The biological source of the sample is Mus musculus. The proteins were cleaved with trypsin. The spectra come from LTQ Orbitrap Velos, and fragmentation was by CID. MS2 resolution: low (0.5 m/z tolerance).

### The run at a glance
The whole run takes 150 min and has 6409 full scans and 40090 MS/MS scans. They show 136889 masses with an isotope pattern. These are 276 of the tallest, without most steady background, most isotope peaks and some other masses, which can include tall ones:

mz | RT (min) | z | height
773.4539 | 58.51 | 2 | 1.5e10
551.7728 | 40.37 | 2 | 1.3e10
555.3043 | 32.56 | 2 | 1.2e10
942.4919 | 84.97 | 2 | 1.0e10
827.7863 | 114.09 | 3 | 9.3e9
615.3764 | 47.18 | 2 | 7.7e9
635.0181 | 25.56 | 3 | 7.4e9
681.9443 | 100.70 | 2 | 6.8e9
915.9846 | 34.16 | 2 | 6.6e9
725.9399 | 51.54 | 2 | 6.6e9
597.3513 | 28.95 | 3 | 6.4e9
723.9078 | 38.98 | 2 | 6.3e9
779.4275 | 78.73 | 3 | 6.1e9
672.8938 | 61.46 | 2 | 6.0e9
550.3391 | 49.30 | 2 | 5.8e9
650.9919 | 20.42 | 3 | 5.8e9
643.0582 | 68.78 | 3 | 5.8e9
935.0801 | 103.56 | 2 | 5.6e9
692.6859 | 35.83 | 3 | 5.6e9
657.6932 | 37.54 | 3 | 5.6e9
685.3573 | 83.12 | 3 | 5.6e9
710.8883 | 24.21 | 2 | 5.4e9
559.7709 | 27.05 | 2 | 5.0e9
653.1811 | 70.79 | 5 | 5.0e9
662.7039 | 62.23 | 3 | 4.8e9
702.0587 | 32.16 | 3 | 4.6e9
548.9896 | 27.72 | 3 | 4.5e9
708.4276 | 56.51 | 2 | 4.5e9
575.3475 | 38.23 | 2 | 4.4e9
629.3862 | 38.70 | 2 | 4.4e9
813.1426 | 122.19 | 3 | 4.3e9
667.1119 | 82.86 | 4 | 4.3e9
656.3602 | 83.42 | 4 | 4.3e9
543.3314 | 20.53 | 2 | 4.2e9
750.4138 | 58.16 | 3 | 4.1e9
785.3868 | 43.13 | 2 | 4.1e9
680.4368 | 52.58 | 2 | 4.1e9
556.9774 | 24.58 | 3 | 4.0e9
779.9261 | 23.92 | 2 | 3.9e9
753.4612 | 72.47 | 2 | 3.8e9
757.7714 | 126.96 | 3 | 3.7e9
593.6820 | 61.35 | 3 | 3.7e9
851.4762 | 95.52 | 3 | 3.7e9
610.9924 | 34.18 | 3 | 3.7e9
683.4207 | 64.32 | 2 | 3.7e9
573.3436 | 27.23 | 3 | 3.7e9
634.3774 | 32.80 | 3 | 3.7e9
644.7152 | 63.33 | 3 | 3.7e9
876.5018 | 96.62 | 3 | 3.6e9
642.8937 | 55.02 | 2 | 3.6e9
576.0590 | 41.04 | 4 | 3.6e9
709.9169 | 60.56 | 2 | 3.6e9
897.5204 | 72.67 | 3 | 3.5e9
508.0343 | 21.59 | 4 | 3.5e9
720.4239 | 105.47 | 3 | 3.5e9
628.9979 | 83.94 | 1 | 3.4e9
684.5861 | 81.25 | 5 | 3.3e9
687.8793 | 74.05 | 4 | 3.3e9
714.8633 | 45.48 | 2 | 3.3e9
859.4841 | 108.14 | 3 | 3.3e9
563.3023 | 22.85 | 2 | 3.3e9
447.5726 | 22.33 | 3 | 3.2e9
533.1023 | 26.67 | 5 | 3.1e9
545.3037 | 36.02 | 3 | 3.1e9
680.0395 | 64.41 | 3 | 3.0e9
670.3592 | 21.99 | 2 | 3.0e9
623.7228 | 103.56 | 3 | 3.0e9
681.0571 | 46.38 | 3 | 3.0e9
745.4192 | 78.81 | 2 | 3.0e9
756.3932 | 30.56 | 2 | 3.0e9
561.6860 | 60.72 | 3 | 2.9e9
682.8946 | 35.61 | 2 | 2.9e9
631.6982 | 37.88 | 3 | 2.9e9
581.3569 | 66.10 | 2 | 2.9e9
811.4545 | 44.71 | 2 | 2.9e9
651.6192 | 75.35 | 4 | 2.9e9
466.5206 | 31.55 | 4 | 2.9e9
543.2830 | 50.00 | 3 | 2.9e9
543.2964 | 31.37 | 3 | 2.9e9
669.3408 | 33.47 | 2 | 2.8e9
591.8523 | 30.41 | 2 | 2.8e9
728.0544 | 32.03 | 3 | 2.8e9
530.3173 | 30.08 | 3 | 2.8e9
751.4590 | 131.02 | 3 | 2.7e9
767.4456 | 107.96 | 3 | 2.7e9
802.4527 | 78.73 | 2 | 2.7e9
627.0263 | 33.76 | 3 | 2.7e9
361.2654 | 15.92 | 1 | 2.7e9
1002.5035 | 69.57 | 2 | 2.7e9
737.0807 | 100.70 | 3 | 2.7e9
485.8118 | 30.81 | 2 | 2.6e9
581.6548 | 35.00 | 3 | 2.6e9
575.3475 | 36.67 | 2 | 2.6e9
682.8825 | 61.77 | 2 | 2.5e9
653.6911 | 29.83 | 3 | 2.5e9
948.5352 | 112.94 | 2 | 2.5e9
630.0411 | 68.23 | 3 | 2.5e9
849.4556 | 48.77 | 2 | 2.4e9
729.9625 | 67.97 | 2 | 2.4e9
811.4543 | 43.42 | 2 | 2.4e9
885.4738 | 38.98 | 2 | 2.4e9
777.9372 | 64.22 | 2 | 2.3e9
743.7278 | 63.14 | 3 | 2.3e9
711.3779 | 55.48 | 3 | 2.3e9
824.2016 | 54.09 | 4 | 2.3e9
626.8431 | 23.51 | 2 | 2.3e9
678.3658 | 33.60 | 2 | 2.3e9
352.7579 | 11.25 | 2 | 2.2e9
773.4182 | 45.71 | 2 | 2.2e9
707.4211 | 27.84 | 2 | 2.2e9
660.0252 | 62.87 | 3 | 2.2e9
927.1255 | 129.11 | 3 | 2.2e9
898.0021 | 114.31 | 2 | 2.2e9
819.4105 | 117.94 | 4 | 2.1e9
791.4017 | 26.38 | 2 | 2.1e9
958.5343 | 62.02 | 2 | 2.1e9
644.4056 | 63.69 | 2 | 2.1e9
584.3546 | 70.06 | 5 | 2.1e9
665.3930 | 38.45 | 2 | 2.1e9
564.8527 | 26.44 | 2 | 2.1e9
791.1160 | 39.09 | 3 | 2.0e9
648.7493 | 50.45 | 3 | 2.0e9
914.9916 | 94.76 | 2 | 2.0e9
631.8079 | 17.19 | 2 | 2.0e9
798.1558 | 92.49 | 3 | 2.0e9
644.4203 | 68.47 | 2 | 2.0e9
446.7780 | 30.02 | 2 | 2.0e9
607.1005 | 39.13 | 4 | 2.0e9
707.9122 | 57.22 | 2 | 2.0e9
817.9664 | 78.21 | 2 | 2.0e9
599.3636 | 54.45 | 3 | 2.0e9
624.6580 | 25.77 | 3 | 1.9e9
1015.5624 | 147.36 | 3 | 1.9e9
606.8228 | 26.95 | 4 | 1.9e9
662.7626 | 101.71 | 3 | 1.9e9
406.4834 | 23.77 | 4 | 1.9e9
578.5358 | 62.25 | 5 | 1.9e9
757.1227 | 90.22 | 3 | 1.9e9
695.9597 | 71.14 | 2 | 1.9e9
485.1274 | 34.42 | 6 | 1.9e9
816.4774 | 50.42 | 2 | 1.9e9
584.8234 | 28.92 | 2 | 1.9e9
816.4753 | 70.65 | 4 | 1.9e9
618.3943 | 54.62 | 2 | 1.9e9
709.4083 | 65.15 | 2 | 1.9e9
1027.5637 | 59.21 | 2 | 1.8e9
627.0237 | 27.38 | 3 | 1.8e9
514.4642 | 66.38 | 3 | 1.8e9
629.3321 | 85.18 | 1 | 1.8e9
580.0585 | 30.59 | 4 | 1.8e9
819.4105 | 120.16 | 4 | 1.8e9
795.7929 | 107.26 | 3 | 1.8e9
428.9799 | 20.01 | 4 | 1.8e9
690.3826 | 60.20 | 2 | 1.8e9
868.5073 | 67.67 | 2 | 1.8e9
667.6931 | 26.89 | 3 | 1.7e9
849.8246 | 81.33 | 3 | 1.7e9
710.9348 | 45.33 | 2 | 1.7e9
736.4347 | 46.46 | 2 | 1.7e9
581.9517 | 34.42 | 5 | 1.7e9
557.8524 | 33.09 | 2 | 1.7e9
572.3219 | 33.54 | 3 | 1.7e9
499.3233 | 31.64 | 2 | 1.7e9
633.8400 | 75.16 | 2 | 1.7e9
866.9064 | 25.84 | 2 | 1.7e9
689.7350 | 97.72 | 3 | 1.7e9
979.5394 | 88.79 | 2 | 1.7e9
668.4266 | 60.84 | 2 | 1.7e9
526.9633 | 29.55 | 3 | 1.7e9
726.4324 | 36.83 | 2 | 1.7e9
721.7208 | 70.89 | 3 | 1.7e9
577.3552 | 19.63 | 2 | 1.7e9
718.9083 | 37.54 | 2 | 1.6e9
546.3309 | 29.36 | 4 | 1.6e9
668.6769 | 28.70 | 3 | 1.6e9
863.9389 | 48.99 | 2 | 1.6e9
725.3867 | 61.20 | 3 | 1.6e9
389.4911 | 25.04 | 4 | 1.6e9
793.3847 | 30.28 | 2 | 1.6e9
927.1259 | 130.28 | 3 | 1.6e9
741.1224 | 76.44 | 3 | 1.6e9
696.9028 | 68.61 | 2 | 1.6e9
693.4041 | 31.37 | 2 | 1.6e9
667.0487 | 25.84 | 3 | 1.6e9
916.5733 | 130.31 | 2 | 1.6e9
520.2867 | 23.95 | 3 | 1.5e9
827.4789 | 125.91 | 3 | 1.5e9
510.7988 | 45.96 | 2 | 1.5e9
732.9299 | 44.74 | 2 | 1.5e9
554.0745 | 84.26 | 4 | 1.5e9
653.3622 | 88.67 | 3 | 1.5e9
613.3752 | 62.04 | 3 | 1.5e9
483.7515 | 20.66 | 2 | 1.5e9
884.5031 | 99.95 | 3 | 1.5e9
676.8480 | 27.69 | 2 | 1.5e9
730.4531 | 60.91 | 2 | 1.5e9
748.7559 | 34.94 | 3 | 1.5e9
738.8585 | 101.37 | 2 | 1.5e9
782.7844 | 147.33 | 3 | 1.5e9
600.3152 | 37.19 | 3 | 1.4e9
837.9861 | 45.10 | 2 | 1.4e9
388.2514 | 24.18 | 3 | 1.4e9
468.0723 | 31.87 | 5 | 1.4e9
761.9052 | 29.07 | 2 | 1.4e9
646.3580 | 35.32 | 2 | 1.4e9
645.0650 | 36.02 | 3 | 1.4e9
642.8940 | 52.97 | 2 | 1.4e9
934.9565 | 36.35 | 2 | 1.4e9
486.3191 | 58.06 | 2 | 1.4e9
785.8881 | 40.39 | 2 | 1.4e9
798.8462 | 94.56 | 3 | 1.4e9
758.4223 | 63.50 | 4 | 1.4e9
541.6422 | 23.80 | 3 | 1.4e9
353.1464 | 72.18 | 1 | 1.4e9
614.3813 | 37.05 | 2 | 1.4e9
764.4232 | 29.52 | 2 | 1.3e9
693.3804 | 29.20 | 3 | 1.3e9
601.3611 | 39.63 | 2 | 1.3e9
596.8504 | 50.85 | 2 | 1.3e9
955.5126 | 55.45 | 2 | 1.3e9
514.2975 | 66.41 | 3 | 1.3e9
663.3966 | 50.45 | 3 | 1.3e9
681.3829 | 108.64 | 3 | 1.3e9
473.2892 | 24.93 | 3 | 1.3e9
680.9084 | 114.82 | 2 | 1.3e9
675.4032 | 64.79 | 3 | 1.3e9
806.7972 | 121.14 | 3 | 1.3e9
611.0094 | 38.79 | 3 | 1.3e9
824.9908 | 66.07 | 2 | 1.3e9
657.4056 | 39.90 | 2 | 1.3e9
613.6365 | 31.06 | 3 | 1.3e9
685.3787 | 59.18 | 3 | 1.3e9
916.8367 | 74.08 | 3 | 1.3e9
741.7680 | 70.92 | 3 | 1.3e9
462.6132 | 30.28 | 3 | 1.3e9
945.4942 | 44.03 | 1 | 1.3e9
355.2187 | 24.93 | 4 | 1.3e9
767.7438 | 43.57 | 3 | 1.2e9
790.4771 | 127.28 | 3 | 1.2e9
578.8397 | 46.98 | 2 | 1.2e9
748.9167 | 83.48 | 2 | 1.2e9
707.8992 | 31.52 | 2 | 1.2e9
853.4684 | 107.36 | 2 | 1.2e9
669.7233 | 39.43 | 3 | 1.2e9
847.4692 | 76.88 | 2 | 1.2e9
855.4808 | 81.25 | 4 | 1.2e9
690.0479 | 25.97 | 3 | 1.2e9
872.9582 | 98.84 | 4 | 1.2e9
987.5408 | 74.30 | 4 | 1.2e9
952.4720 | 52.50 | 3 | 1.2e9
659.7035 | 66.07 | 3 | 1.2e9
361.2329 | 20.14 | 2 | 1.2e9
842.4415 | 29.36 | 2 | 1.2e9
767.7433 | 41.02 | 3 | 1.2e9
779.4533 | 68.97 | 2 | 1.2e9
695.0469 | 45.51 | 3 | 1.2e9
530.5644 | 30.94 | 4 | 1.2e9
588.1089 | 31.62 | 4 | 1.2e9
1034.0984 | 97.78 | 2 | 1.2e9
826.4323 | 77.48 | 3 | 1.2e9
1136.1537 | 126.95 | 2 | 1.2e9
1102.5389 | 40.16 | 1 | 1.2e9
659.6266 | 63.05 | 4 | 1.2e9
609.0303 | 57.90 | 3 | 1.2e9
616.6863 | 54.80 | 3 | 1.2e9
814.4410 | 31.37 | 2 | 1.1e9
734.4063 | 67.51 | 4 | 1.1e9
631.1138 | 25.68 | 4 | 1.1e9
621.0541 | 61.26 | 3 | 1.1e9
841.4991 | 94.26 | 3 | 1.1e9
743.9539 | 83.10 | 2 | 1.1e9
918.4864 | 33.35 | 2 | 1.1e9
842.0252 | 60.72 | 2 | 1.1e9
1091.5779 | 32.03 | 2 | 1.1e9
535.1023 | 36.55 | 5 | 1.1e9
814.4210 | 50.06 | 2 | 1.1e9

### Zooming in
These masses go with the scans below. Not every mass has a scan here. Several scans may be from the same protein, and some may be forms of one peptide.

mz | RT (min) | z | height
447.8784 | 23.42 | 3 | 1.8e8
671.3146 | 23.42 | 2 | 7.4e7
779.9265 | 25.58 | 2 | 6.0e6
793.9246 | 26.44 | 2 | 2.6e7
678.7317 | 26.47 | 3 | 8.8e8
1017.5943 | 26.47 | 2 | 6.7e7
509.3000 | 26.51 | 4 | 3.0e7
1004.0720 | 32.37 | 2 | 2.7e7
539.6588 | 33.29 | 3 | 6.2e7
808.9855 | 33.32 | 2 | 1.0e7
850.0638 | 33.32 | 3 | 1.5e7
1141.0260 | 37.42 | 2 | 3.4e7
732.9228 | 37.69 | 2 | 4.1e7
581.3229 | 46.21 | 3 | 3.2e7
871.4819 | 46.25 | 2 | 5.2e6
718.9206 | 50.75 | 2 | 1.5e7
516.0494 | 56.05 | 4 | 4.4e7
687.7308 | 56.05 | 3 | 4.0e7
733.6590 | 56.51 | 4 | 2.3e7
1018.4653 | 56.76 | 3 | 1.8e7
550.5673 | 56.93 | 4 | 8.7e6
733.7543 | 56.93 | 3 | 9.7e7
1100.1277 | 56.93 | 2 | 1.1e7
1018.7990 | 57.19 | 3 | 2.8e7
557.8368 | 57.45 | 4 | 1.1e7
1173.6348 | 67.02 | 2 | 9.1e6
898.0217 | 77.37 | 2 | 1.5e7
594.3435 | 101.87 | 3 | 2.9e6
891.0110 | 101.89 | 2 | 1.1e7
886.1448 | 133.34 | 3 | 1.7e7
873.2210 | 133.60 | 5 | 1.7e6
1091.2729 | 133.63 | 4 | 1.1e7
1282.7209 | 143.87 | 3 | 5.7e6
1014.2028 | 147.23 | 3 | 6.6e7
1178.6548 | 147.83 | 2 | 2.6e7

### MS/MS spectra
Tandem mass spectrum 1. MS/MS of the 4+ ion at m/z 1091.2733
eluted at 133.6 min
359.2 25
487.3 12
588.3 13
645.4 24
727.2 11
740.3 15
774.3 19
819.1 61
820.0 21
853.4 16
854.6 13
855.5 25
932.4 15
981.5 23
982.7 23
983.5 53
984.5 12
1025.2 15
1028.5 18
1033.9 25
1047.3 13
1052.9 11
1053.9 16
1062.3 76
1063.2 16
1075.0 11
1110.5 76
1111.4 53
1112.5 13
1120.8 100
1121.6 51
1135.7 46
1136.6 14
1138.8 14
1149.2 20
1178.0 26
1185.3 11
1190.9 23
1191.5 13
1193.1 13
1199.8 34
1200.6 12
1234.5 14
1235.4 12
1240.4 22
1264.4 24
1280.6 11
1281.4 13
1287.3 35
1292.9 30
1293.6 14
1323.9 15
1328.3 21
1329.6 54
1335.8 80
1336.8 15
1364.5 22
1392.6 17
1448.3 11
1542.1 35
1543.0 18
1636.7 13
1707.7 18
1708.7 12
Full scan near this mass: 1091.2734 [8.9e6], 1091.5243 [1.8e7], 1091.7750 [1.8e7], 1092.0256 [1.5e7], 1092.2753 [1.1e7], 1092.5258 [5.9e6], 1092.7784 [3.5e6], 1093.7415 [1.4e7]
Proposed peptides:
1. (tmt)-MYTDIQEPMLNAAQEQFGGNPFASLVSSSSSAEGTQPSR 0.99
Marked peaks:
* 1120.8 = b17(2+)
* 1110.5 = b7
* 1062.3 = y22(2+)
* 819.1 = b12(2+)
* 1111.4 = b7+i
* 1135.7 = y23(2+)
* 1542.1 = b26(2+)
* 1199.8 = y24(2+)
* 1178.0 = b19(2+)
* 359.2 = y3
* 1033.9 = y21(2+)
* 1264.4 = y25(2+)
* 645.4 = y6
* 981.5 = b6
* 1328.3 = y26(2+)
* 1149.2 = b18(2+)
* 774.3 = y7
* 1707.7 = b13
* 1392.6 = b23(2+)
* 853.4 = b5
* 740.3 = b4
* 932.4 = y9
* 1234.5 = b20(2+)
* 588.3 = y5
* 1636.7 = b12
* 1708.7 = b13+i
* 487.3 = y4
* 1280.6 = y13

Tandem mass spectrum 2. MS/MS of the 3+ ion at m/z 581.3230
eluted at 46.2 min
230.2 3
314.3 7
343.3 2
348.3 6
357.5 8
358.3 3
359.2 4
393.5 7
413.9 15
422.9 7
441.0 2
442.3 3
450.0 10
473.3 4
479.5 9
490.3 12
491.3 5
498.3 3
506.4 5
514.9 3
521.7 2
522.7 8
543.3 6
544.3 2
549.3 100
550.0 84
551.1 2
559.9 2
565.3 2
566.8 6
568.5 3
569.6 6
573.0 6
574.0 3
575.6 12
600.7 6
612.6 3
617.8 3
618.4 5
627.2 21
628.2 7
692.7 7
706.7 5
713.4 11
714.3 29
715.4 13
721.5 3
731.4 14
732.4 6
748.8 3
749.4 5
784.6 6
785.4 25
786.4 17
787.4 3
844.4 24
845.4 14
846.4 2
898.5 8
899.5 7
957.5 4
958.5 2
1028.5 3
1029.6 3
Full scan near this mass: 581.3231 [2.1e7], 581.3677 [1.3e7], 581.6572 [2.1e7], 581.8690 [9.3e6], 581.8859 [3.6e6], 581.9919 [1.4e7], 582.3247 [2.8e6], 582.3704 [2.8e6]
Proposed peptides:
1. (tmt)-TPDTSLLASHMLAR 0.99
Marked peaks:
* 549.3 = b9-H2O(2+)
* 550.0 = y10(2+)
* 714.3 = y6
* 785.4 = y7
* 844.4 = b6
* 627.2 = y5
* 845.4 = b6+i
* 731.4 = b5
* 715.4 = y6+i
* 575.6 = precursor-H2O(3+)
* 490.3 = y4
* 713.4 = b5-H2O
* 450.0 = y8(2+)
* 479.5 = b7(2+)
* 898.5 = y8
* 628.2 = y5+i
* 543.3 = b3
* 732.4 = b5+i
* 491.3 = y4+i
* 359.2 = y3
* 957.5 = b7
* 1028.5 = b8
* 544.3 = b3+i
* 958.5 = b7+i

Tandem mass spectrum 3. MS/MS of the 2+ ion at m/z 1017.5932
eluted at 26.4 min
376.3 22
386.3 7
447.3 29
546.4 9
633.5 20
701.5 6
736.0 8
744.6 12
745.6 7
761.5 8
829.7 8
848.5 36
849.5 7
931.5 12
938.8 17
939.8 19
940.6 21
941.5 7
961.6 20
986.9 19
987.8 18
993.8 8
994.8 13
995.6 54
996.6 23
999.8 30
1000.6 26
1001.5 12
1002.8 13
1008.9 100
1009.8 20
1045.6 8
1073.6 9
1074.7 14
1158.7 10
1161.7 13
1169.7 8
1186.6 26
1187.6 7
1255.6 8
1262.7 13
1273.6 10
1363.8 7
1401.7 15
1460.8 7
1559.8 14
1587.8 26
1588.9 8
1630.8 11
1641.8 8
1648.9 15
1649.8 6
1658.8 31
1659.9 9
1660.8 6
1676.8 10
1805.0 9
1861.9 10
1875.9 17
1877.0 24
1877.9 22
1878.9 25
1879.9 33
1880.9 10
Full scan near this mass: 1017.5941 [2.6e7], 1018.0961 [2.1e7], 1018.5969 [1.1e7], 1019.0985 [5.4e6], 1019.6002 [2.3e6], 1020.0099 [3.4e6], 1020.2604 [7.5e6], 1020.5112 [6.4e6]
Proposed peptides:
1. (tmt)-RGNNTTSLLSQSVAK(tmt) 0.99
Marked peaks:
* 1008.9 = precursor-H2O(2+)
* 848.5 = y6
* 1658.8 = b14
* 447.3 = y2
* 1186.6 = b9
* 1587.8 = b13
* 376.3 = y1
* 633.5 = y4
* 961.6 = y7
* 1648.9 = y14
* 1401.7 = b11
* 1074.7 = y8
* 1161.7 = y9
* 1262.7 = y10
* 1630.8 = y14-H2O or a14
* 1158.7 = a9
* 1273.6 = b10
* 1659.9 = b14+i
* 546.4 = y3
* 1073.6 = b8
* 1641.8 = b14-NH3
* 761.5 = y5
* 1255.6 = b10-H2O
* 1169.7 = b9-NH3
* 1045.6 = a8
* 1588.9 = b13+i
* 1187.6 = b9+i
* 1363.8 = y11
* 386.3 = b1
* 849.5 = y6+i
* 1649.8 = y14+i
* 701.5 = b11(2+)

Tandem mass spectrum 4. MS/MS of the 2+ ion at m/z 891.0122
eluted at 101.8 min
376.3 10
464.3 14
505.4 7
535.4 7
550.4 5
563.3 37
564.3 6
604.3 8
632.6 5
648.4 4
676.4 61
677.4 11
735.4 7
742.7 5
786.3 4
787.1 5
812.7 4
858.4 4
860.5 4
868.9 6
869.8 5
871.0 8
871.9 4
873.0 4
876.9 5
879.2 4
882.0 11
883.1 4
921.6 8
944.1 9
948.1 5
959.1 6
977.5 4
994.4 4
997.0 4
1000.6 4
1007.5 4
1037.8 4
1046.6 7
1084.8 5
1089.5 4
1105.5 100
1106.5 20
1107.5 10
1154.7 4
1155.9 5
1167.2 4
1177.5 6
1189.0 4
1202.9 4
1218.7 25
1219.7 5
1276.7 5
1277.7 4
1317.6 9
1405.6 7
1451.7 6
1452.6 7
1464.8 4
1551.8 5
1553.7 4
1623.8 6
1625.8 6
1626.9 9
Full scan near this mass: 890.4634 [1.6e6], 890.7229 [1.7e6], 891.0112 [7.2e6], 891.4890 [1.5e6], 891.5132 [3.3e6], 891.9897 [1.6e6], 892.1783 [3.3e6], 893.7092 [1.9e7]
Proposed peptides:
1. (tmt)-SFVLPSWMVEK(tmt) 0.99
Marked peaks:
* 1105.5 = y7
* 676.4 = b4
* 563.3 = b3
* 1218.7 = y8
* 1106.5 = y7+i
* 464.3 = b2
* 882.0 = precursor-H2O(2+)
* 677.4 = b4+i
* 376.3 = y1
* 1317.6 = y9
* 604.3 = y3
* 921.6 = y5
* 535.4 = a3
* 1046.6 = b7
* 505.4 = y2
* 735.4 = y4
* 564.3 = b3+i
* 1177.5 = b8
* 1219.7 = y8+i
* 1276.7 = b9
* 860.5 = b6
* 1277.7 = b9+i
* 1464.8 = y10
* 648.4 = a4

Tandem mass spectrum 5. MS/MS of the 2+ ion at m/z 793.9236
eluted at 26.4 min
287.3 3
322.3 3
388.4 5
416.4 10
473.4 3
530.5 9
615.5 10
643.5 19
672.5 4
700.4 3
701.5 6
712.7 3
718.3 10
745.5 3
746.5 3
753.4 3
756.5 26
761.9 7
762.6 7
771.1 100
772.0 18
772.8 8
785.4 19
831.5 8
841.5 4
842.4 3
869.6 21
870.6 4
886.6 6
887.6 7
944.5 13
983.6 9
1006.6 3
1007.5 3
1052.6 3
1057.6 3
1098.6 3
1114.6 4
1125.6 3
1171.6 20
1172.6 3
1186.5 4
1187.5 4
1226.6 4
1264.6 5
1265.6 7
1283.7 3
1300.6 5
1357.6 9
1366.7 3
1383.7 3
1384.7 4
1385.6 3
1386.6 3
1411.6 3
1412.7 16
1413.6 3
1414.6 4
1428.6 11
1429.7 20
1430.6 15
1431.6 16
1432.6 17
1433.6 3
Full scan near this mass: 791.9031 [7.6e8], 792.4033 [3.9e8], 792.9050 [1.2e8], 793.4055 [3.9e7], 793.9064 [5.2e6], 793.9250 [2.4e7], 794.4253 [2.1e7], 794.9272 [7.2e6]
Proposed peptides:
1. (tmt)-GEGGILINS(fo)QGER 0.90
Marked peaks:
* 756.5 = b6
* 869.6 = b7
* 1171.6 = y11
* 643.5 = b5
* 1412.7 = b12
* 944.5 = y8
* 416.4 = b2 or y7(2+)
* 718.3 = y6
* 615.5 = a5
* 983.6 = b8
* 530.5 = b4
* 831.5 = y7
* 1300.6 = y12
* 388.4 = a2
* 1114.6 = y10
* 1226.6 = b10
* 870.6 = b7+i
* 1172.6 = y11+i
* 1413.6 = b12+i
* 287.3 = b1
* 1057.6 = y9
* 473.4 = b3
* 1098.6 = b9
* 700.4 = y6-H2O

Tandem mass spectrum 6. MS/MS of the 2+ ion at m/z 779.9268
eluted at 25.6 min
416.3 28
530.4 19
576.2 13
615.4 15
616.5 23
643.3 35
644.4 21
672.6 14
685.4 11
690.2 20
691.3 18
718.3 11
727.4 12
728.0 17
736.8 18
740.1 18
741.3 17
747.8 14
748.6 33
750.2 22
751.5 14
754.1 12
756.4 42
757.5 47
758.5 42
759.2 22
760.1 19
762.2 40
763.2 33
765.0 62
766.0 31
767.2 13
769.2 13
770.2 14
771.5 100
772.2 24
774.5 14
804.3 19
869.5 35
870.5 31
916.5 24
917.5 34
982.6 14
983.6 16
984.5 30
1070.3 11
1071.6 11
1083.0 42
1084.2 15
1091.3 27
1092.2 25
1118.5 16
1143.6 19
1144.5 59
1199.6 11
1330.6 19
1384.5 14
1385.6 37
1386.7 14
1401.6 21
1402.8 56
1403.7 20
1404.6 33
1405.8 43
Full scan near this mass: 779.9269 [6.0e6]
Against scan 5, this peptide measures about 27.99 Da lighter. Shared peaks include scan 5's b4, b5, b6, b7 and b8. Moved by the same mass: scan 5's y6 to 690.2, y8 to 916.5, y11 to 1143.6.
Proposed peptides:
1. (tmt)-GEGGILINSQGER 0.99
Marked peaks:
* 756.4 = b6
* 643.3 = b5
* 869.5 = b7
* 416.3 = b2
* 916.5 = y8
* 690.2 = y6
* 1143.6 = y11
* 530.4 = b4
* 983.6 = b8
* 615.4 = a5
* 576.2 = y5

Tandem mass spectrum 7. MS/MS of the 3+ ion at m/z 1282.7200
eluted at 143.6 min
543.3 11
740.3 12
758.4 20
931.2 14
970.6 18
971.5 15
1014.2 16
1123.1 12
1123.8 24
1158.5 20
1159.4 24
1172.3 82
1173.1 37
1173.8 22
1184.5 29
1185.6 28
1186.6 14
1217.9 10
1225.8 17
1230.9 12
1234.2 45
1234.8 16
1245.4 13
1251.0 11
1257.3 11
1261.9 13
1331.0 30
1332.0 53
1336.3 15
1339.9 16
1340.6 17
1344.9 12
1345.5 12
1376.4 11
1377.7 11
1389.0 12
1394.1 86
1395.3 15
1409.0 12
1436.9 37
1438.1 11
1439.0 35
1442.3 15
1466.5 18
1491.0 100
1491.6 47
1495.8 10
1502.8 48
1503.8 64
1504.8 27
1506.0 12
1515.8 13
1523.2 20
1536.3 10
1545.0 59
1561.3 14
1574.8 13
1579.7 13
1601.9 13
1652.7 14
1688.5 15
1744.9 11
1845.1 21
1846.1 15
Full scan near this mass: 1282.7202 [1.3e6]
Proposed peptides:
1. (tmt)-ELASQPDVDGFLVGGASLK(tmt)PEFVDIIN(deam)AK(tmt)Q 0.35
2. something else 0.65
Marked peaks:
* 1172.3 = b19(2+)
* 1503.8 = y11
* 1545.0 = y25(2+)
* 1332.0 = y21(2+)
* 1234.2 = b29(3+)
* 1439.0 = y23(2+)
* 1184.5 = b9
* 1504.8 = y11+i
* 1123.8 = y17(2+)
* 758.4 = b5
* 970.6 = b7
* 1652.7 = y27(2+)
* 931.2 = y12(2+)
* 740.3 = b5-H2O
* 1744.9 = y29(2+)
* 543.3 = b3

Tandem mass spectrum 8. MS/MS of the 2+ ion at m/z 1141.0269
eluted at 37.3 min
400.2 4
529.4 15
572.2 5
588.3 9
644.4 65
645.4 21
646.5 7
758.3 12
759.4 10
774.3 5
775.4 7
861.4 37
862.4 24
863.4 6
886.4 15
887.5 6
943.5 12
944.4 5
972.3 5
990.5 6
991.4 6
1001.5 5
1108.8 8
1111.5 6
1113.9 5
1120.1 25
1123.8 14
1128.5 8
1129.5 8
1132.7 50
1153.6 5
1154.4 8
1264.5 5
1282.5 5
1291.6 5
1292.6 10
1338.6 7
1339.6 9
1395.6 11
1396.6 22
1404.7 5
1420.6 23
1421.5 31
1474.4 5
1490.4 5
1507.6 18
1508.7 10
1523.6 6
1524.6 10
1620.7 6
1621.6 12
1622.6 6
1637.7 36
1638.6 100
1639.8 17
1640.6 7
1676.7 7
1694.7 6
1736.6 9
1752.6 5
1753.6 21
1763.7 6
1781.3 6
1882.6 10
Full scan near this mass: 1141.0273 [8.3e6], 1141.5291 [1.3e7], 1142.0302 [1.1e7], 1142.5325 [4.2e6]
Proposed peptides:
1. (tmt)-GLEDNQGGQYESWSYYR 0.99
Marked peaks:
* 644.4 = b4
* 861.4 = y6
* 1637.7 = y13
* 862.4 = y6+i
* 1420.6 = b11
* 645.4 = b4+i
* 1507.6 = b12
* 886.4 = b6
* 529.4 = b3
* 943.5 = b7
* 758.3 = b5
* 1395.6 = y11
* 1508.7 = b12+i
* 588.3 = y4
* 1128.5 = b9
* 1676.7 = b13-NH3
* 1338.6 = y10
* 1620.7 = y13-NH3
* 887.5 = b6+i
* 1763.7 = b14-NH3
* 1523.6 = y12
* 990.5 = y7
* 1111.5 = b9-NH3
* 1264.5 = y9-NH3
* 774.3 = y5
* 944.4 = b7+i
* 1291.6 = b10
* 1153.6 = y8
* 400.2 = b2

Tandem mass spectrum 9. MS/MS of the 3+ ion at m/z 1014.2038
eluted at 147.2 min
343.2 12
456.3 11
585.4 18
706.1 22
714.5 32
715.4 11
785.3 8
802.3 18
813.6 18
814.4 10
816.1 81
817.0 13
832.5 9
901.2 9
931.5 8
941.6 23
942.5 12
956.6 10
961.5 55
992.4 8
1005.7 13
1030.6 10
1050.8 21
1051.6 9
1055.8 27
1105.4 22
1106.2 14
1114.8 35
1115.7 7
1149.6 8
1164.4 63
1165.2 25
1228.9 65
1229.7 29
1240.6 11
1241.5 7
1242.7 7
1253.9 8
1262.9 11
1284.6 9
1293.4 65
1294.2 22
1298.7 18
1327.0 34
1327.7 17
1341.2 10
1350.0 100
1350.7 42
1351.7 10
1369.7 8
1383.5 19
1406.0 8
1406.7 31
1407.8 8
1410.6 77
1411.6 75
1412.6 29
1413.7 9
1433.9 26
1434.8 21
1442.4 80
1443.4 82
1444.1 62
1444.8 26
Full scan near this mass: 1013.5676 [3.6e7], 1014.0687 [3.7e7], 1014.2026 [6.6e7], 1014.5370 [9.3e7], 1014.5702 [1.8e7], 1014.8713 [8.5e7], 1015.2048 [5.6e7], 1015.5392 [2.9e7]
Proposed peptides:
1. (tmt)-LLEEVQAC(nem)FSRPPSVVVSC(nem)AGITR 0.99
Marked peaks:
* 1350.0 = y23(2+)
* 816.1 = b11(2+)
* 1410.6 = y13
* 1411.6 = y13+i
* 1293.4 = y22(2+)
* 1228.9 = y21(2+)
* 1164.4 = y20(2+)
* 1114.8 = y19(2+)
* 1327.0 = b21(2+)
* 714.5 = b4
* 1055.8 = b16(2+)
* 1433.9 = b23(2+)
* 941.6 = b6
* 706.1 = y13(2+)
* 1105.4 = b17(2+)
* 1050.8 = y18(2+)
* 1383.5 = b22(2+)
* 585.4 = b3
* 813.6 = b5
* 1298.7 = b20(2+)
* 942.5 = b6+i
* 343.2 = b1
* 1262.9 = b19(2+)
* 1240.6 = b8
* 715.4 = b4+i
* 456.3 = b2
* 814.4 = b5+i
* 1030.6 = y9
* 956.6 = b14(2+)
* 901.2 = y16(2+)
* 832.5 = y7
* 1253.9 = b19-H2O(2+)
* 931.5 = y8
* 1369.7 = b9-H2O
* 1241.5 = b8+i

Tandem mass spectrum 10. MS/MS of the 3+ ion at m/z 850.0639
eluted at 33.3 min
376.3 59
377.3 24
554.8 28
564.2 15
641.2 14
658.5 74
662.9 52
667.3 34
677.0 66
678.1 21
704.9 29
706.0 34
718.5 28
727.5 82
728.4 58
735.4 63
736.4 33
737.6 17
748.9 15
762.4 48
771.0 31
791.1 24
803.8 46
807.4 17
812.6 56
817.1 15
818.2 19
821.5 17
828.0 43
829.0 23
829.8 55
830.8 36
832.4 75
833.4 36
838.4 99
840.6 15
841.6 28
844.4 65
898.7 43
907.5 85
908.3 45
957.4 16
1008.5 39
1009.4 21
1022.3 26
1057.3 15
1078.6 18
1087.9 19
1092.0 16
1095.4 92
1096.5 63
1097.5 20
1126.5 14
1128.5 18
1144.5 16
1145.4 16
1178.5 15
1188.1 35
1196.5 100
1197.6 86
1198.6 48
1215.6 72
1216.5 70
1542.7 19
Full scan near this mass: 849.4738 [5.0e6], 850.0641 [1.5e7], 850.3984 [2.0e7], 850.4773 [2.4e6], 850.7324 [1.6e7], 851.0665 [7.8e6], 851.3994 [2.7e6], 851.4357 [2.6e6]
Proposed peptides:
1. (tmt)-TYFSC(nem)TSAHTSTGDGTAMVTR 0.99
Marked peaks:
* 1196.5 = y12
* 1095.4 = y11
* 1197.6 = y12+i
* 907.5 = y9 or b14(2+)
* 727.5 = b10(2+)
* 1215.6 = b8
* 677.0 = b9(2+)
* 844.4 = precursor-H2O(3+)
* 1096.5 = y11+i
* 735.4 = y7
* 1008.5 = y10
* 667.3 = y13(2+)
* 736.4 = y7+i
* 771.0 = b11(2+)
* 1022.3 = b17(2+)
* 1009.4 = y10+i
* 1087.9 = b18(2+)
* 1078.6 = b18-H2O(2+) or y11-NH3
* 821.5 = b12(2+)
* 1144.5 = b7
* 1057.3 = b6
* 1178.5 = b20-H2O(2+) or y12-H2O
* 1126.5 = b7-H2O
* 641.2 = b3

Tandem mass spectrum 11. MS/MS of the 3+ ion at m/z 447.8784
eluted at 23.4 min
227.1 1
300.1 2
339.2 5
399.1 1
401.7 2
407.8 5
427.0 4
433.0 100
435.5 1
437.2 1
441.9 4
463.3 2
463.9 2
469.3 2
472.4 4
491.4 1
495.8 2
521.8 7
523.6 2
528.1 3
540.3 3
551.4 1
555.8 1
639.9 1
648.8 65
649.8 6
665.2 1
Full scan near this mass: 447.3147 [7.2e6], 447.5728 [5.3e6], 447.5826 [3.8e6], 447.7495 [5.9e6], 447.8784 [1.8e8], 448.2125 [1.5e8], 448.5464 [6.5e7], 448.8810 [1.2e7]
Proposed peptides:
1. C(nem)AVEHHAFFR 0.99
Marked peaks:
* 521.8 = y8(2+)
* 407.8 = y6(2+)
* 339.2 = y5(2+)
* 441.9 = precursor-H2O(3+)
* 472.4 = y7(2+)
* 540.3 = y4
* 528.1 = b4
* 463.3 = y7-H2O(2+)
* 401.7 = b6(2+)

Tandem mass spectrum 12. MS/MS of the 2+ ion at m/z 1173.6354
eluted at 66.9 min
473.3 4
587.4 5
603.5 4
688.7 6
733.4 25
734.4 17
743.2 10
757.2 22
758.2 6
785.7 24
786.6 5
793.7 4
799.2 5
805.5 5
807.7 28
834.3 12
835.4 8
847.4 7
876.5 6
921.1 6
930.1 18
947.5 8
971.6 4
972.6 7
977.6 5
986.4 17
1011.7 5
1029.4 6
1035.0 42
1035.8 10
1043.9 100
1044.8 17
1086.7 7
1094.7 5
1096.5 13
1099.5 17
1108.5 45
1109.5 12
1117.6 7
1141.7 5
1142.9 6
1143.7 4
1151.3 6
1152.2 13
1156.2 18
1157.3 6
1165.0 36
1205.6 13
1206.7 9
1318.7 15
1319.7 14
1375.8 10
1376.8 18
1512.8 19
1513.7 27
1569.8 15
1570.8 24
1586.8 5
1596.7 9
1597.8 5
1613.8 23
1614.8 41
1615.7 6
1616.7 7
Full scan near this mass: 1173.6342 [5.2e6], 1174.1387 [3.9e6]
Proposed peptides:
1. (tmt)-K(tmt)SMAASGNLGHTPFLDEL 0.99
Marked peaks:
* 1043.9 = b16(2+)
* 1108.5 = b17(2+)
* 1165.0 = precursor-H2O(2+)
* 733.4 = y6
* 1613.8 = b12
* 1512.8 = b11
* 1318.7 = b9
* 1319.7 = b9+i
* 1205.6 = b8
* 834.3 = y7
* 1375.8 = b10
* 1596.7 = b12-NH3
* 1206.7 = b8+i
* 835.4 = y7+i
* 947.5 = b5
* 876.5 = b4
* 587.4 = b1
* 1141.7 = y10
* 805.5 = b3
* 1597.8 = b12-NH3+i
* 971.6 = y8

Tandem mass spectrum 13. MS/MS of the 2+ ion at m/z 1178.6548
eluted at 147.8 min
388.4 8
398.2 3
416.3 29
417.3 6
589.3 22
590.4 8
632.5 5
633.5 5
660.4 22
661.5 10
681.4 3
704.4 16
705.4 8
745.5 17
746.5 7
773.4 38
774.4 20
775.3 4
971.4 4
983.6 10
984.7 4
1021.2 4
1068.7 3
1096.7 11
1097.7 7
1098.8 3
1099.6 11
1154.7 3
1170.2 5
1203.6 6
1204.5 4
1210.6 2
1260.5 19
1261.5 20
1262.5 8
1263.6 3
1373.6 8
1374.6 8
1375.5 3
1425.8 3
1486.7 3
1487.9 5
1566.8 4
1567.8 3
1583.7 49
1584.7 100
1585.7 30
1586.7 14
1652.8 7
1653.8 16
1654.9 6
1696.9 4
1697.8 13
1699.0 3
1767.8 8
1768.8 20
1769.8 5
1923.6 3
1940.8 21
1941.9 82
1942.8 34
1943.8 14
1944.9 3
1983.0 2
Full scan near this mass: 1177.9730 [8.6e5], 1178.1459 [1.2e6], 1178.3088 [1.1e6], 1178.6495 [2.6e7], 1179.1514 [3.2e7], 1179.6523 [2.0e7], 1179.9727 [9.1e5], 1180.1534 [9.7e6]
Proposed peptides:
1. (tmt)-SVPFLPLLGGC(nem)VDDTILSR 0.90
Marked peaks:
* 1583.7 = y14
* 773.4 = b5
* 416.3 = b2
* 589.3 = y5
* 660.4 = b4
* 1940.8 = y17
* 774.4 = b5+i
* 1260.5 = y11
* 745.5 = a5
* 704.4 = y6
* 1096.7 = b8
* 983.6 = b7
* 661.5 = b4+i
* 1767.8 = b14
* 705.4 = y6+i
* 1374.6 = y12+i
* 388.4 = a2
* 590.4 = y5+i
* 1373.6 = y12
* 1097.7 = b8+i
* 1652.8 = b13
* 1203.6 = y10
* 417.3 = b2+i
* 632.5 = a4
* 1204.5 = y10+i
* 1696.9 = y15
* 1566.8 = y14-NH3
* 984.7 = b7+i
* 1567.8 = y14-NH3+i
* 398.2 = b2-H2O
* 1068.7 = a8
* 1486.7 = y13
* 1210.6 = b10

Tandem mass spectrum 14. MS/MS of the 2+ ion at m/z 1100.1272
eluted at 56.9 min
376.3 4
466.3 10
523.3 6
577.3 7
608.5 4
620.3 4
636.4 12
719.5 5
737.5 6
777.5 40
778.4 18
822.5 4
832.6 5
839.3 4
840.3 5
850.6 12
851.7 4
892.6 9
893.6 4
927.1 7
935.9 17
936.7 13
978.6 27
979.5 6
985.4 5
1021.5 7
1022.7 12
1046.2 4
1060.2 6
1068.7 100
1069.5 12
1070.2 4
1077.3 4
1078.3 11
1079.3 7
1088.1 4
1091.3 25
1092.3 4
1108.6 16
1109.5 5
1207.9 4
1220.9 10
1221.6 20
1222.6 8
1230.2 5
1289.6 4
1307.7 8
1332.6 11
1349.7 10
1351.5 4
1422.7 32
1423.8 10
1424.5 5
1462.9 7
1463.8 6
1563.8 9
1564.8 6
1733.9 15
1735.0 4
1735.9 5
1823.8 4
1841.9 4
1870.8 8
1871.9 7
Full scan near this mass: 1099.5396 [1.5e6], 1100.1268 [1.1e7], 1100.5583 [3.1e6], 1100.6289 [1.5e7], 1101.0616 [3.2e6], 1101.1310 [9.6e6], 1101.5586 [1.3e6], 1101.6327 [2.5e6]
Proposed peptides:
1. (tmt)-VHGLTLQISEDSLSNK(tmt) 0.99
Marked peaks:
* 777.5 = y5
* 1422.7 = b11
* 978.6 = b7
* 1091.3 = precursor-H2O(2+)
* 1221.6 = y9
* 778.4 = y5+i
* 935.9 = y15(2+)
* 1108.6 = y8
* 1733.9 = y14
* 850.6 = b6
* 636.4 = b4
* 1332.6 = y10-NH3
* 1423.8 = b11+i
* 1349.7 = y10
* 466.3 = b2
* 892.6 = y6
* 1563.8 = y12
* 1307.7 = b10
* 1222.6 = y9+i
* 1870.8 = y15
* 1021.5 = y7
* 577.3 = y3
* 927.1 = y15-H2O(2+)
* 1871.9 = y15+i
* 737.5 = b5
* 523.3 = b3
* 979.5 = b7+i
* 1564.8 = y12+i
* 832.6 = b6-H2O
* 719.5 = b5-H2O
* 1109.5 = y8+i
* 376.3 = y1
* 851.7 = b6+i
* 1289.6 = b10-H2O
* 893.6 = y6+i
* 608.5 = a4
* 1735.0 = y14+i
* 1823.8 = b15
* 822.5 = a6

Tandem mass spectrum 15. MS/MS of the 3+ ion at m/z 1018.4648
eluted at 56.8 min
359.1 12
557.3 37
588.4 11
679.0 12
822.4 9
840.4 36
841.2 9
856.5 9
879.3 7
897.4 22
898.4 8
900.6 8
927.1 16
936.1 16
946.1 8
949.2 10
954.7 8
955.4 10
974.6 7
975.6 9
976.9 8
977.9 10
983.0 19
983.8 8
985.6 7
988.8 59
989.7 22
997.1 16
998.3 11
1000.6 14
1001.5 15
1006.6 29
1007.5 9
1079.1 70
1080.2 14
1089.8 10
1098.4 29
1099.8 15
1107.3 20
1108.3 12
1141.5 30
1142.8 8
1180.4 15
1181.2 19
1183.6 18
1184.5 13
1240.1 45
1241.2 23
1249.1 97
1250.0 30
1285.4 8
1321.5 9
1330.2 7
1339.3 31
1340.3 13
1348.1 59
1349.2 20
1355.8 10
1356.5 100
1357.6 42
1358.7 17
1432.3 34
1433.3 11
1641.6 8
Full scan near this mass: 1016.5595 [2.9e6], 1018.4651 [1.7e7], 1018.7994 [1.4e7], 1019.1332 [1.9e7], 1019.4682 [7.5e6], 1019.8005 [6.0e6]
Proposed peptides:
1. (tmt)-ATDAPC(nem)C(nem)SGAPSTGTAGQTGPGEPTPATA 0.90
Marked peaks:
* 1356.5 = b10
* 1249.1 = b23(2+)
* 1079.1 = b19(2+)
* 1348.1 = b25(2+)
* 1240.1 = b23-H2O(2+)
* 1357.6 = b10+i
* 557.3 = y6
* 840.4 = y9
* 1432.3 = b27(2+)
* 1339.3 = b25-H2O(2+)
* 1141.5 = b7
* 1098.4 = b20-H2O(2+)
* 897.4 = y10
* 1107.3 = b20(2+)
* 1183.6 = y13
* 936.1 = b16(2+)
* 927.1 = b16-H2O(2+)
* 359.1 = y4
* 588.4 = b4
* 955.4 = b17-H2O(2+)
* 822.4 = y9-H2O
* 1285.4 = b9
* 898.4 = y10+i
* 900.6 = b15(2+)
* 1641.6 = b13
* 879.3 = y10-H2O

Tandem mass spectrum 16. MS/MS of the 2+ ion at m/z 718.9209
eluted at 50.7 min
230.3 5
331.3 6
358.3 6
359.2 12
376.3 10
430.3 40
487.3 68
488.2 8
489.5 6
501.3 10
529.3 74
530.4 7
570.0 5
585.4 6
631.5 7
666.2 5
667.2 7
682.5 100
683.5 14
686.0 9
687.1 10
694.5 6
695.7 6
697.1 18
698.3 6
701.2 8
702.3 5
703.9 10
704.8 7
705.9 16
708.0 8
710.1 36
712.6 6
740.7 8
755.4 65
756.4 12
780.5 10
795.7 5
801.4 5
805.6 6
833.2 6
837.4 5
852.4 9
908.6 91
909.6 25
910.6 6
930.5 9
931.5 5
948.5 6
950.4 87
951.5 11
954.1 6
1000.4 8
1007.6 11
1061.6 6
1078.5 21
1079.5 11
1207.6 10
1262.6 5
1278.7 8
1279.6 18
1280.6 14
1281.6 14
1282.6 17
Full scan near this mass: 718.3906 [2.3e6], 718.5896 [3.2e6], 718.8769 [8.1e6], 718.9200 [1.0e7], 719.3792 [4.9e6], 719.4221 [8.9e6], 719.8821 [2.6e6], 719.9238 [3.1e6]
Proposed peptides:
1. (tmt)-EAVPEPPLLSR 0.99
Marked peaks:
* 682.5 = y6
* 908.6 = y8
* 529.3 = b3
* 755.4 = b5
* 430.3 = b2
* 710.1 = precursor-H2O(2+)
* 909.6 = y8+i
* 1078.5 = y10
* 683.5 = y6+i
* 756.4 = b5+i
* 359.2 = b1
* 1079.5 = y10+i
* 1007.6 = y9
* 501.3 = a3
* 852.4 = b6
* 530.4 = b3+i
* 358.3 = y3-NH3
* 585.4 = y5
* 1061.6 = y10-NH3
* 331.3 = a1
* 1262.6 = b10

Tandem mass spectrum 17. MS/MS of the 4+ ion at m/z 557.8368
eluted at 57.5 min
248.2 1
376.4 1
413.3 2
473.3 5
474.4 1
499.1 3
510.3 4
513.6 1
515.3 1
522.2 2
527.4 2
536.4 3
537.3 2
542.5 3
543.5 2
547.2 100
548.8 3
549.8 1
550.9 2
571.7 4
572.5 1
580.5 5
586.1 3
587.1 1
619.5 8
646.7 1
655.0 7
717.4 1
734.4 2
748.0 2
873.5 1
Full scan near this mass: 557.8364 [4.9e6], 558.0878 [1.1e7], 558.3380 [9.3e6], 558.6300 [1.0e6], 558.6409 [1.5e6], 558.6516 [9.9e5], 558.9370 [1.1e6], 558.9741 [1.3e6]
Proposed peptides: not identified

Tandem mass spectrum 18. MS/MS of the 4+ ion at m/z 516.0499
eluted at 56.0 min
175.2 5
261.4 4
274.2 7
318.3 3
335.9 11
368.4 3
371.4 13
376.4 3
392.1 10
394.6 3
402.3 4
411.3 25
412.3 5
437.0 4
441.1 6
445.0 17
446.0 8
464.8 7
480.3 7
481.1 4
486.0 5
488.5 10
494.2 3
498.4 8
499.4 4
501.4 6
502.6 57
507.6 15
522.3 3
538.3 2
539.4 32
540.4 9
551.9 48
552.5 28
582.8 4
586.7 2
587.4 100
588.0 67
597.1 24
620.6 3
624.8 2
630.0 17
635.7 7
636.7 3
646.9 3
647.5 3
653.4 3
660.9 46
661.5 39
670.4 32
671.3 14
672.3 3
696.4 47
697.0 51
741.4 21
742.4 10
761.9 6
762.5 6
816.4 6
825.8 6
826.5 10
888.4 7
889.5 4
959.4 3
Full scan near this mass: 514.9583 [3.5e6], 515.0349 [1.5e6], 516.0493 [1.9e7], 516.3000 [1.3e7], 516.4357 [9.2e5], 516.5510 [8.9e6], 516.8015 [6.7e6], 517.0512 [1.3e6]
Proposed peptides:
1. (tmt)-SK(tmt)ESLVAFAMQHVR 0.99
Marked peaks:
* 587.4 = b7(2+)
* 502.6 = b5(2+)
* 551.9 = b6(2+)
* 696.4 = b9(2+)
* 660.9 = b8(2+)
* 539.4 = y4
* 670.4 = y5
* 411.3 = y3
* 597.1 = b12(3+)
* 741.4 = y6
* 630.0 = y11(2+) or b13(3+)
* 445.0 = y7(2+)
* 671.3 = y5+i
* 371.4 = y6(2+)
* 335.9 = y5(2+)
* 742.4 = y6+i
* 540.4 = y4+i
* 480.3 = y8(2+)
* 888.4 = y7
* 274.2 = y2
* 412.3 = y3+i
* 175.2 = y1
* 889.5 = y7+i
* 959.4 = y8
* 522.3 = y4-NH3

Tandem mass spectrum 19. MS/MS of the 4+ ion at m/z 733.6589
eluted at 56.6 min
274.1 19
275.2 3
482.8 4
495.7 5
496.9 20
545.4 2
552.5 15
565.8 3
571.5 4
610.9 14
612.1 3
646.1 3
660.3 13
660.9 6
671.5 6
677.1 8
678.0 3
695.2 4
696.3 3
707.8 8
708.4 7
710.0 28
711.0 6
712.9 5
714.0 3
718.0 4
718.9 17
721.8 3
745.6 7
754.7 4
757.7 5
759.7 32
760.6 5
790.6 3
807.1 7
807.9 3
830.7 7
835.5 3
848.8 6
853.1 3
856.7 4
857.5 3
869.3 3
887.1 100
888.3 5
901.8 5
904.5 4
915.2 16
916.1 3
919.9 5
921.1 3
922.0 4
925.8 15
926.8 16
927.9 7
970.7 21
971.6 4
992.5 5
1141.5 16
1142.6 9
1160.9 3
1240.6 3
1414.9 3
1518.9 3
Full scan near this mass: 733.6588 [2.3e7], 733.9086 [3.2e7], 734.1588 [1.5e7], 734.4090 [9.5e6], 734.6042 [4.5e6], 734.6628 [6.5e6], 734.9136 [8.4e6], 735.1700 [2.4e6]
Proposed peptides:
1. (tmt)-RPEGPPEPMVVVPVDVEK(tmt)EDVR 0.99
Marked peaks:
* 887.1 = b20(3+)
* 759.7 = b12(2+)
* 710.0 = b11(2+)
* 970.7 = y15(2+)
* 496.9 = b7(2+)
* 274.1 = y2
* 915.2 = b15(2+)
* 552.5 = y7(2+)
* 610.9 = b9(2+)
* 660.3 = b10(2+)
* 707.8 = y10(2+)
* 807.1 = y12(2+)
* 757.7 = y11(2+)
* 992.5 = b7
* 856.7 = y13(2+)
* 922.0 = y14(2+)
* 1414.9 = y10
* 545.4 = b8(2+)

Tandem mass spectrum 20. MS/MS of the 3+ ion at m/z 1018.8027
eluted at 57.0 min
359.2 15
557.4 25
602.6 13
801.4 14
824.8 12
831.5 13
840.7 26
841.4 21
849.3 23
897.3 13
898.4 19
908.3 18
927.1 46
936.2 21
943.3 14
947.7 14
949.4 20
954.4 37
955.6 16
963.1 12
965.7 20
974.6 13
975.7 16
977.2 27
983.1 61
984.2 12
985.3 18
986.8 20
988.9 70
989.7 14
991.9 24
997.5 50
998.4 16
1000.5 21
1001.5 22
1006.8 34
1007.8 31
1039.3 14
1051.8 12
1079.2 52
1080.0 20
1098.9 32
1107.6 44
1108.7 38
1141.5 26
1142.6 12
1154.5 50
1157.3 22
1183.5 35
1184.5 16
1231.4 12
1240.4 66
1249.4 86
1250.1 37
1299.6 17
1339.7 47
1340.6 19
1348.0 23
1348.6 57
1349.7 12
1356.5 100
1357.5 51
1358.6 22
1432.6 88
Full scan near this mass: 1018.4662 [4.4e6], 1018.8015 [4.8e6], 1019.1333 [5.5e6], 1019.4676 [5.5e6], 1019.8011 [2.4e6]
Proposed peptides:
1. (tmt)-ATDAPC(nem)C(nem)SGAPSTGTAGQTGPGEPTPATA picked at isotope +1 0.90
Marked peaks:
* 1356.5 = b10
* 1432.6 = b27(2+)
* 1249.4 = b23(2+)
* 1079.2 = b19(2+)
* 1357.5 = b10+i
* 927.1 = b16-H2O(2+)
* 1107.6 = b20(2+)
* 1183.5 = y13
* 1141.5 = b7
* 557.4 = y6
* 1348.0 = b25(2+)
* 936.2 = b16(2+)
* 359.2 = y4
* 897.3 = y10
* 1142.6 = b7+i

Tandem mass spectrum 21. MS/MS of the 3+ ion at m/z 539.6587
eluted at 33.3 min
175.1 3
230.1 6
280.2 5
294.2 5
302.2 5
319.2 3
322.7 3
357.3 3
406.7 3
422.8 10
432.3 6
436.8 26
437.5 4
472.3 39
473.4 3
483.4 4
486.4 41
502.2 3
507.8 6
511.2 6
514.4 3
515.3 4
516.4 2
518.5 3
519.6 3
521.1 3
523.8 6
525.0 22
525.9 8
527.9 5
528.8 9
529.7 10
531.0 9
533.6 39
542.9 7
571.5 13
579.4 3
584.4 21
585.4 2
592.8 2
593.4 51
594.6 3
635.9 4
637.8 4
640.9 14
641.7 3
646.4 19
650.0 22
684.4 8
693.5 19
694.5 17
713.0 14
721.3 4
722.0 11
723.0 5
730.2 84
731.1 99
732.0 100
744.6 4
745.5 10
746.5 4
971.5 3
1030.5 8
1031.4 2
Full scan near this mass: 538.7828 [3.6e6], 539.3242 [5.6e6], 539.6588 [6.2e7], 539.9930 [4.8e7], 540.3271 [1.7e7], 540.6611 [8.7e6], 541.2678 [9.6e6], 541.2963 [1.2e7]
Proposed peptides:
1. (tmt)-K(tmt)GC(nem)VITISGR 0.99
Marked peaks:
* 593.4 = b6(2+)
* 486.4 = b4(2+)
* 436.8 = b3(2+)
* 650.0 = b7(2+)
* 584.4 = b6-H2O(2+)
* 693.5 = b8(2+)
* 646.4 = y6
* 713.0 = b9-H2O(2+)
* 640.9 = b7-H2O(2+)
* 722.0 = b9(2+)
* 745.5 = y7
* 684.4 = b8-H2O(2+)
* 1030.5 = y9
* 542.9 = b5(2+)
* 432.3 = y4
* 302.2 = y3-NH3
* 746.5 = y7+i
* 175.1 = y1
* 319.2 = y3
* 971.5 = b4
* 1031.4 = y9+i

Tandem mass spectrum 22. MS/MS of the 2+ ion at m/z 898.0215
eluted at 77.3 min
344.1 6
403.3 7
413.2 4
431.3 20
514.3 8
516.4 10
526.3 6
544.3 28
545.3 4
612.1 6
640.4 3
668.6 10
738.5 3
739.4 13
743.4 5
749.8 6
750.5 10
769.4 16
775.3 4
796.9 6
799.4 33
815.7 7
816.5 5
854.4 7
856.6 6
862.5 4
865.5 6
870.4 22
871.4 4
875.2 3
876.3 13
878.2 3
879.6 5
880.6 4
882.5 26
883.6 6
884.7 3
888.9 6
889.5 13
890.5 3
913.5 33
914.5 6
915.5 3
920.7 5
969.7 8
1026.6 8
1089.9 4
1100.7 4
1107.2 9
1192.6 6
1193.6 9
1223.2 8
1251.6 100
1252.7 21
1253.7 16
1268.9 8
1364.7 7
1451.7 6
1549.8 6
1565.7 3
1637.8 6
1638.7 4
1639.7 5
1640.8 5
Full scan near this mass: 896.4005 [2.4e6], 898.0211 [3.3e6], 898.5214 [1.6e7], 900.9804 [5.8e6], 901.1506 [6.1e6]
Proposed peptides:
1. (tmt)-NSLPQIPTLNLEAR 0.99
Marked peaks:
* 1251.6 = y11
* 913.5 = y8
* 799.4 = y7-NH3
* 544.3 = b3
* 882.5 = b6
* 1252.7 = y11+i
* 431.3 = b2
* 769.4 = b5
* 516.4 = a3
* 1193.6 = b9
* 1026.6 = y9
* 854.4 = a6
* 1364.7 = y12
* 403.3 = a2
* 914.5 = y8+i
* 526.3 = b3-H2O
* 344.1 = b1
* 1549.8 = b12
* 883.6 = b6+i
* 1451.7 = y13
* 865.5 = b6-NH3
* 545.3 = b3+i
* 413.2 = b2-H2O

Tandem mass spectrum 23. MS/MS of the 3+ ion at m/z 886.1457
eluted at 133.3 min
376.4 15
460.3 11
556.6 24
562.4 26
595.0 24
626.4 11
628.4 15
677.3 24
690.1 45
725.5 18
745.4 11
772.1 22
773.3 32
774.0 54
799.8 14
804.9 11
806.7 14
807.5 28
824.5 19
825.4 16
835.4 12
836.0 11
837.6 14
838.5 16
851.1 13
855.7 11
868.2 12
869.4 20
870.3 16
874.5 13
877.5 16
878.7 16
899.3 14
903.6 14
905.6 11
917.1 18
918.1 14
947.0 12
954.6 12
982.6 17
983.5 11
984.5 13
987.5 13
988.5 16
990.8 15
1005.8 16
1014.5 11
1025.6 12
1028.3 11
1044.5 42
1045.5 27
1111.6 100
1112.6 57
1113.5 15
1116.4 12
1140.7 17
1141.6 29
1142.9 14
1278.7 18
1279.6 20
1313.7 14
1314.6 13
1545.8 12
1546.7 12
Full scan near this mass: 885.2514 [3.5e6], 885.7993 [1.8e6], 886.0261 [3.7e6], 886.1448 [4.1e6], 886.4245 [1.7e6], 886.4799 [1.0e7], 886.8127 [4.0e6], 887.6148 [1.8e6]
Proposed peptides:
1. (tmt)-ADPIVGSLEPGIYAGYFDWK(tmt) 0.99
Marked peaks:
* 1111.6 = b9
* 1112.6 = b9+i
* 690.1 = b12(2+)
* 1044.5 = y6
* 773.3 = y11(2+)
* 1045.5 = y6+i
* 562.4 = y2
* 677.3 = y3
* 869.4 = b7
* 824.5 = y4
* 1278.7 = y8
* 725.5 = b5
* 917.1 = b16(2+)
* 982.6 = b8
* 376.4 = y1
* 990.8 = b17(2+)
* 987.5 = y5
* 835.4 = b15(2+)
* 1545.8 = y11
* 1546.7 = y11+i
* 954.6 = a8
* 626.4 = b4
* 983.5 = b8+i

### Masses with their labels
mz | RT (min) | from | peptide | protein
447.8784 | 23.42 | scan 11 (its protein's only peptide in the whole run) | C(nem)AVEHHAFFR | Epb41l5 (or a close relative) (rests on one peptide)
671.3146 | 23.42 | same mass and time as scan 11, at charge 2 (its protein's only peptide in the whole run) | C(nem)AVEHHAFFR | Epb41l5 (or a close relative) (rests on one peptide)
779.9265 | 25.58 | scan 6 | (tmt)-GEGGILINSQGER | Sdha
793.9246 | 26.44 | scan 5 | (tmt)-GEGGILINS(fo)QGER | Sdha
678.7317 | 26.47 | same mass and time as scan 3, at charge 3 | (tmt)-RGNNTTSLLSQSVAK(tmt) | Uqcrc2
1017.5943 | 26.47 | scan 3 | (tmt)-RGNNTTSLLSQSVAK(tmt) | Uqcrc2
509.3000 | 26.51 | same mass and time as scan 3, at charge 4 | (tmt)-RGNNTTSLLSQSVAK(tmt) | Uqcrc2
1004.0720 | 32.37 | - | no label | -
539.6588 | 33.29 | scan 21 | (tmt)-K(tmt)GC(nem)VITISGR | Acot7
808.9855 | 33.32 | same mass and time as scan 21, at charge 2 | (tmt)-K(tmt)GC(nem)VITISGR | Acot7
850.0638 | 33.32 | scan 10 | (tmt)-TYFSC(nem)TSAHTSTGDGTAMVTR | Sdha
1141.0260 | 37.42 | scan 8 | (tmt)-GLEDNQGGQYESWSYYR | Dnajc10
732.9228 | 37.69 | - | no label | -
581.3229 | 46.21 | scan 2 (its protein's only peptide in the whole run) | (tmt)-TPDTSLLASHMLAR | Ptgfrn (rests on one peptide)
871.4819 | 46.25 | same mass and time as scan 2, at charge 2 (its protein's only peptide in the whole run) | (tmt)-TPDTSLLASHMLAR | Ptgfrn (rests on one peptide)
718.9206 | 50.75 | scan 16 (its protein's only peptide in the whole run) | (tmt)-EAVPEPPLLSR | Tgfb1 (rests on one peptide)
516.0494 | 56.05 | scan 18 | (tmt)-SK(tmt)ESLVAFAMQHVR | Dnajc10
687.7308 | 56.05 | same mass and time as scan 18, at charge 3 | (tmt)-SK(tmt)ESLVAFAMQHVR | Dnajc10
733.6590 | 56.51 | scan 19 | (tmt)-RPEGPPEPMVVVPVDVEK(tmt)EDVR | Ptk2b
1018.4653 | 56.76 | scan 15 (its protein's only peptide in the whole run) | (tmt)-ATDAPC(nem)C(nem)SGAPSTGTAGQTGPGEPTPATA | Txlna (rests on one peptide)
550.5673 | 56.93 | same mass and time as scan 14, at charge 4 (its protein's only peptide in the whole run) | (tmt)-VHGLTLQISEDSLSNK(tmt) | Mthfd1l (rests on one peptide)
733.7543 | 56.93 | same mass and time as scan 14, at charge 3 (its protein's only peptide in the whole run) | (tmt)-VHGLTLQISEDSLSNK(tmt) | Mthfd1l (rests on one peptide)
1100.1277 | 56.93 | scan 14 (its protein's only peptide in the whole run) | (tmt)-VHGLTLQISEDSLSNK(tmt) | Mthfd1l (rests on one peptide)
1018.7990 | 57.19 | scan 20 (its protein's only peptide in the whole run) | (tmt)-ATDAPC(nem)C(nem)SGAPSTGTAGQTGPGEPTPATA picked at isotope +1 | Txlna (rests on one peptide)
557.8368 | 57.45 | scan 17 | no label | -
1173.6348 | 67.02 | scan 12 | (tmt)-K(tmt)SMAASGNLGHTPFLDEL | Uqcrc2
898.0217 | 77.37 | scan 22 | (tmt)-NSLPQIPTLNLEAR | Ptk2b
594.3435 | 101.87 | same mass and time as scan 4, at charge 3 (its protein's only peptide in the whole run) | (tmt)-SFVLPSWMVEK(tmt) | Dnttip1 (rests on one peptide)
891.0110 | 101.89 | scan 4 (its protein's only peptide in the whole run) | (tmt)-SFVLPSWMVEK(tmt) | Dnttip1 (rests on one peptide)
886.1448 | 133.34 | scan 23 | (tmt)-ADPIVGSLEPGIYAGYFDWK(tmt) | Exoc2
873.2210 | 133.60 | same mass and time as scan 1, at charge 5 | (tmt)-MYTDIQEPMLNAAQEQFGGNPFASLVSSSSSAEGTQPSR | Ubqln1
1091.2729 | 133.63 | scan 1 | (tmt)-MYTDIQEPMLNAAQEQFGGNPFASLVSSSSSAEGTQPSR | Ubqln1
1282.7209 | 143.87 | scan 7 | (tmt)-ELASQPDVDGFLVGGASLK(tmt)PEFVDIIN(deam)AK(tmt)Q (only a guess) | Tpi1, if the peptide is right
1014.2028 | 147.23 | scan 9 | (tmt)-LLEEVQAC(nem)FSRPPSVVVSC(nem)AGITR | Hsd17b8
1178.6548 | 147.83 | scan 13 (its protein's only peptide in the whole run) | (tmt)-SVPFLPLLGGC(nem)VDDTILSR | Mrpl10 (rests on one peptide)

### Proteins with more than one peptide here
- Scans 3 and 12: 2 peptides of Cytochrome b-c1 complex subunit 2, mitochondrial (Uqcrc2, Q9DB77). These scans cover residues 301-315 and 436-453 of its 453 residues.
- Scans 5, 6 and 10: 2 peptides of Succinate dehydrogenase [ubiquinone] flavoprotein subunit, mitochondrial (Sdha, Q8K2B3). These scans cover residues 262-282 and 313-325 of its 664 residues.
- Scans 8 and 18: 2 peptides of DnaJ homolog subfamily C member 10 (Dnajc10, Q9DC23). These scans cover residues 103-119 and 221-234 of its 793 residues.
- Scans 19 and 22: 2 peptides of Protein-tyrosine kinase 2-beta (Ptk2b, Q9QVP9). These scans cover residues 18-39 and 374-387 of its 1009 residues.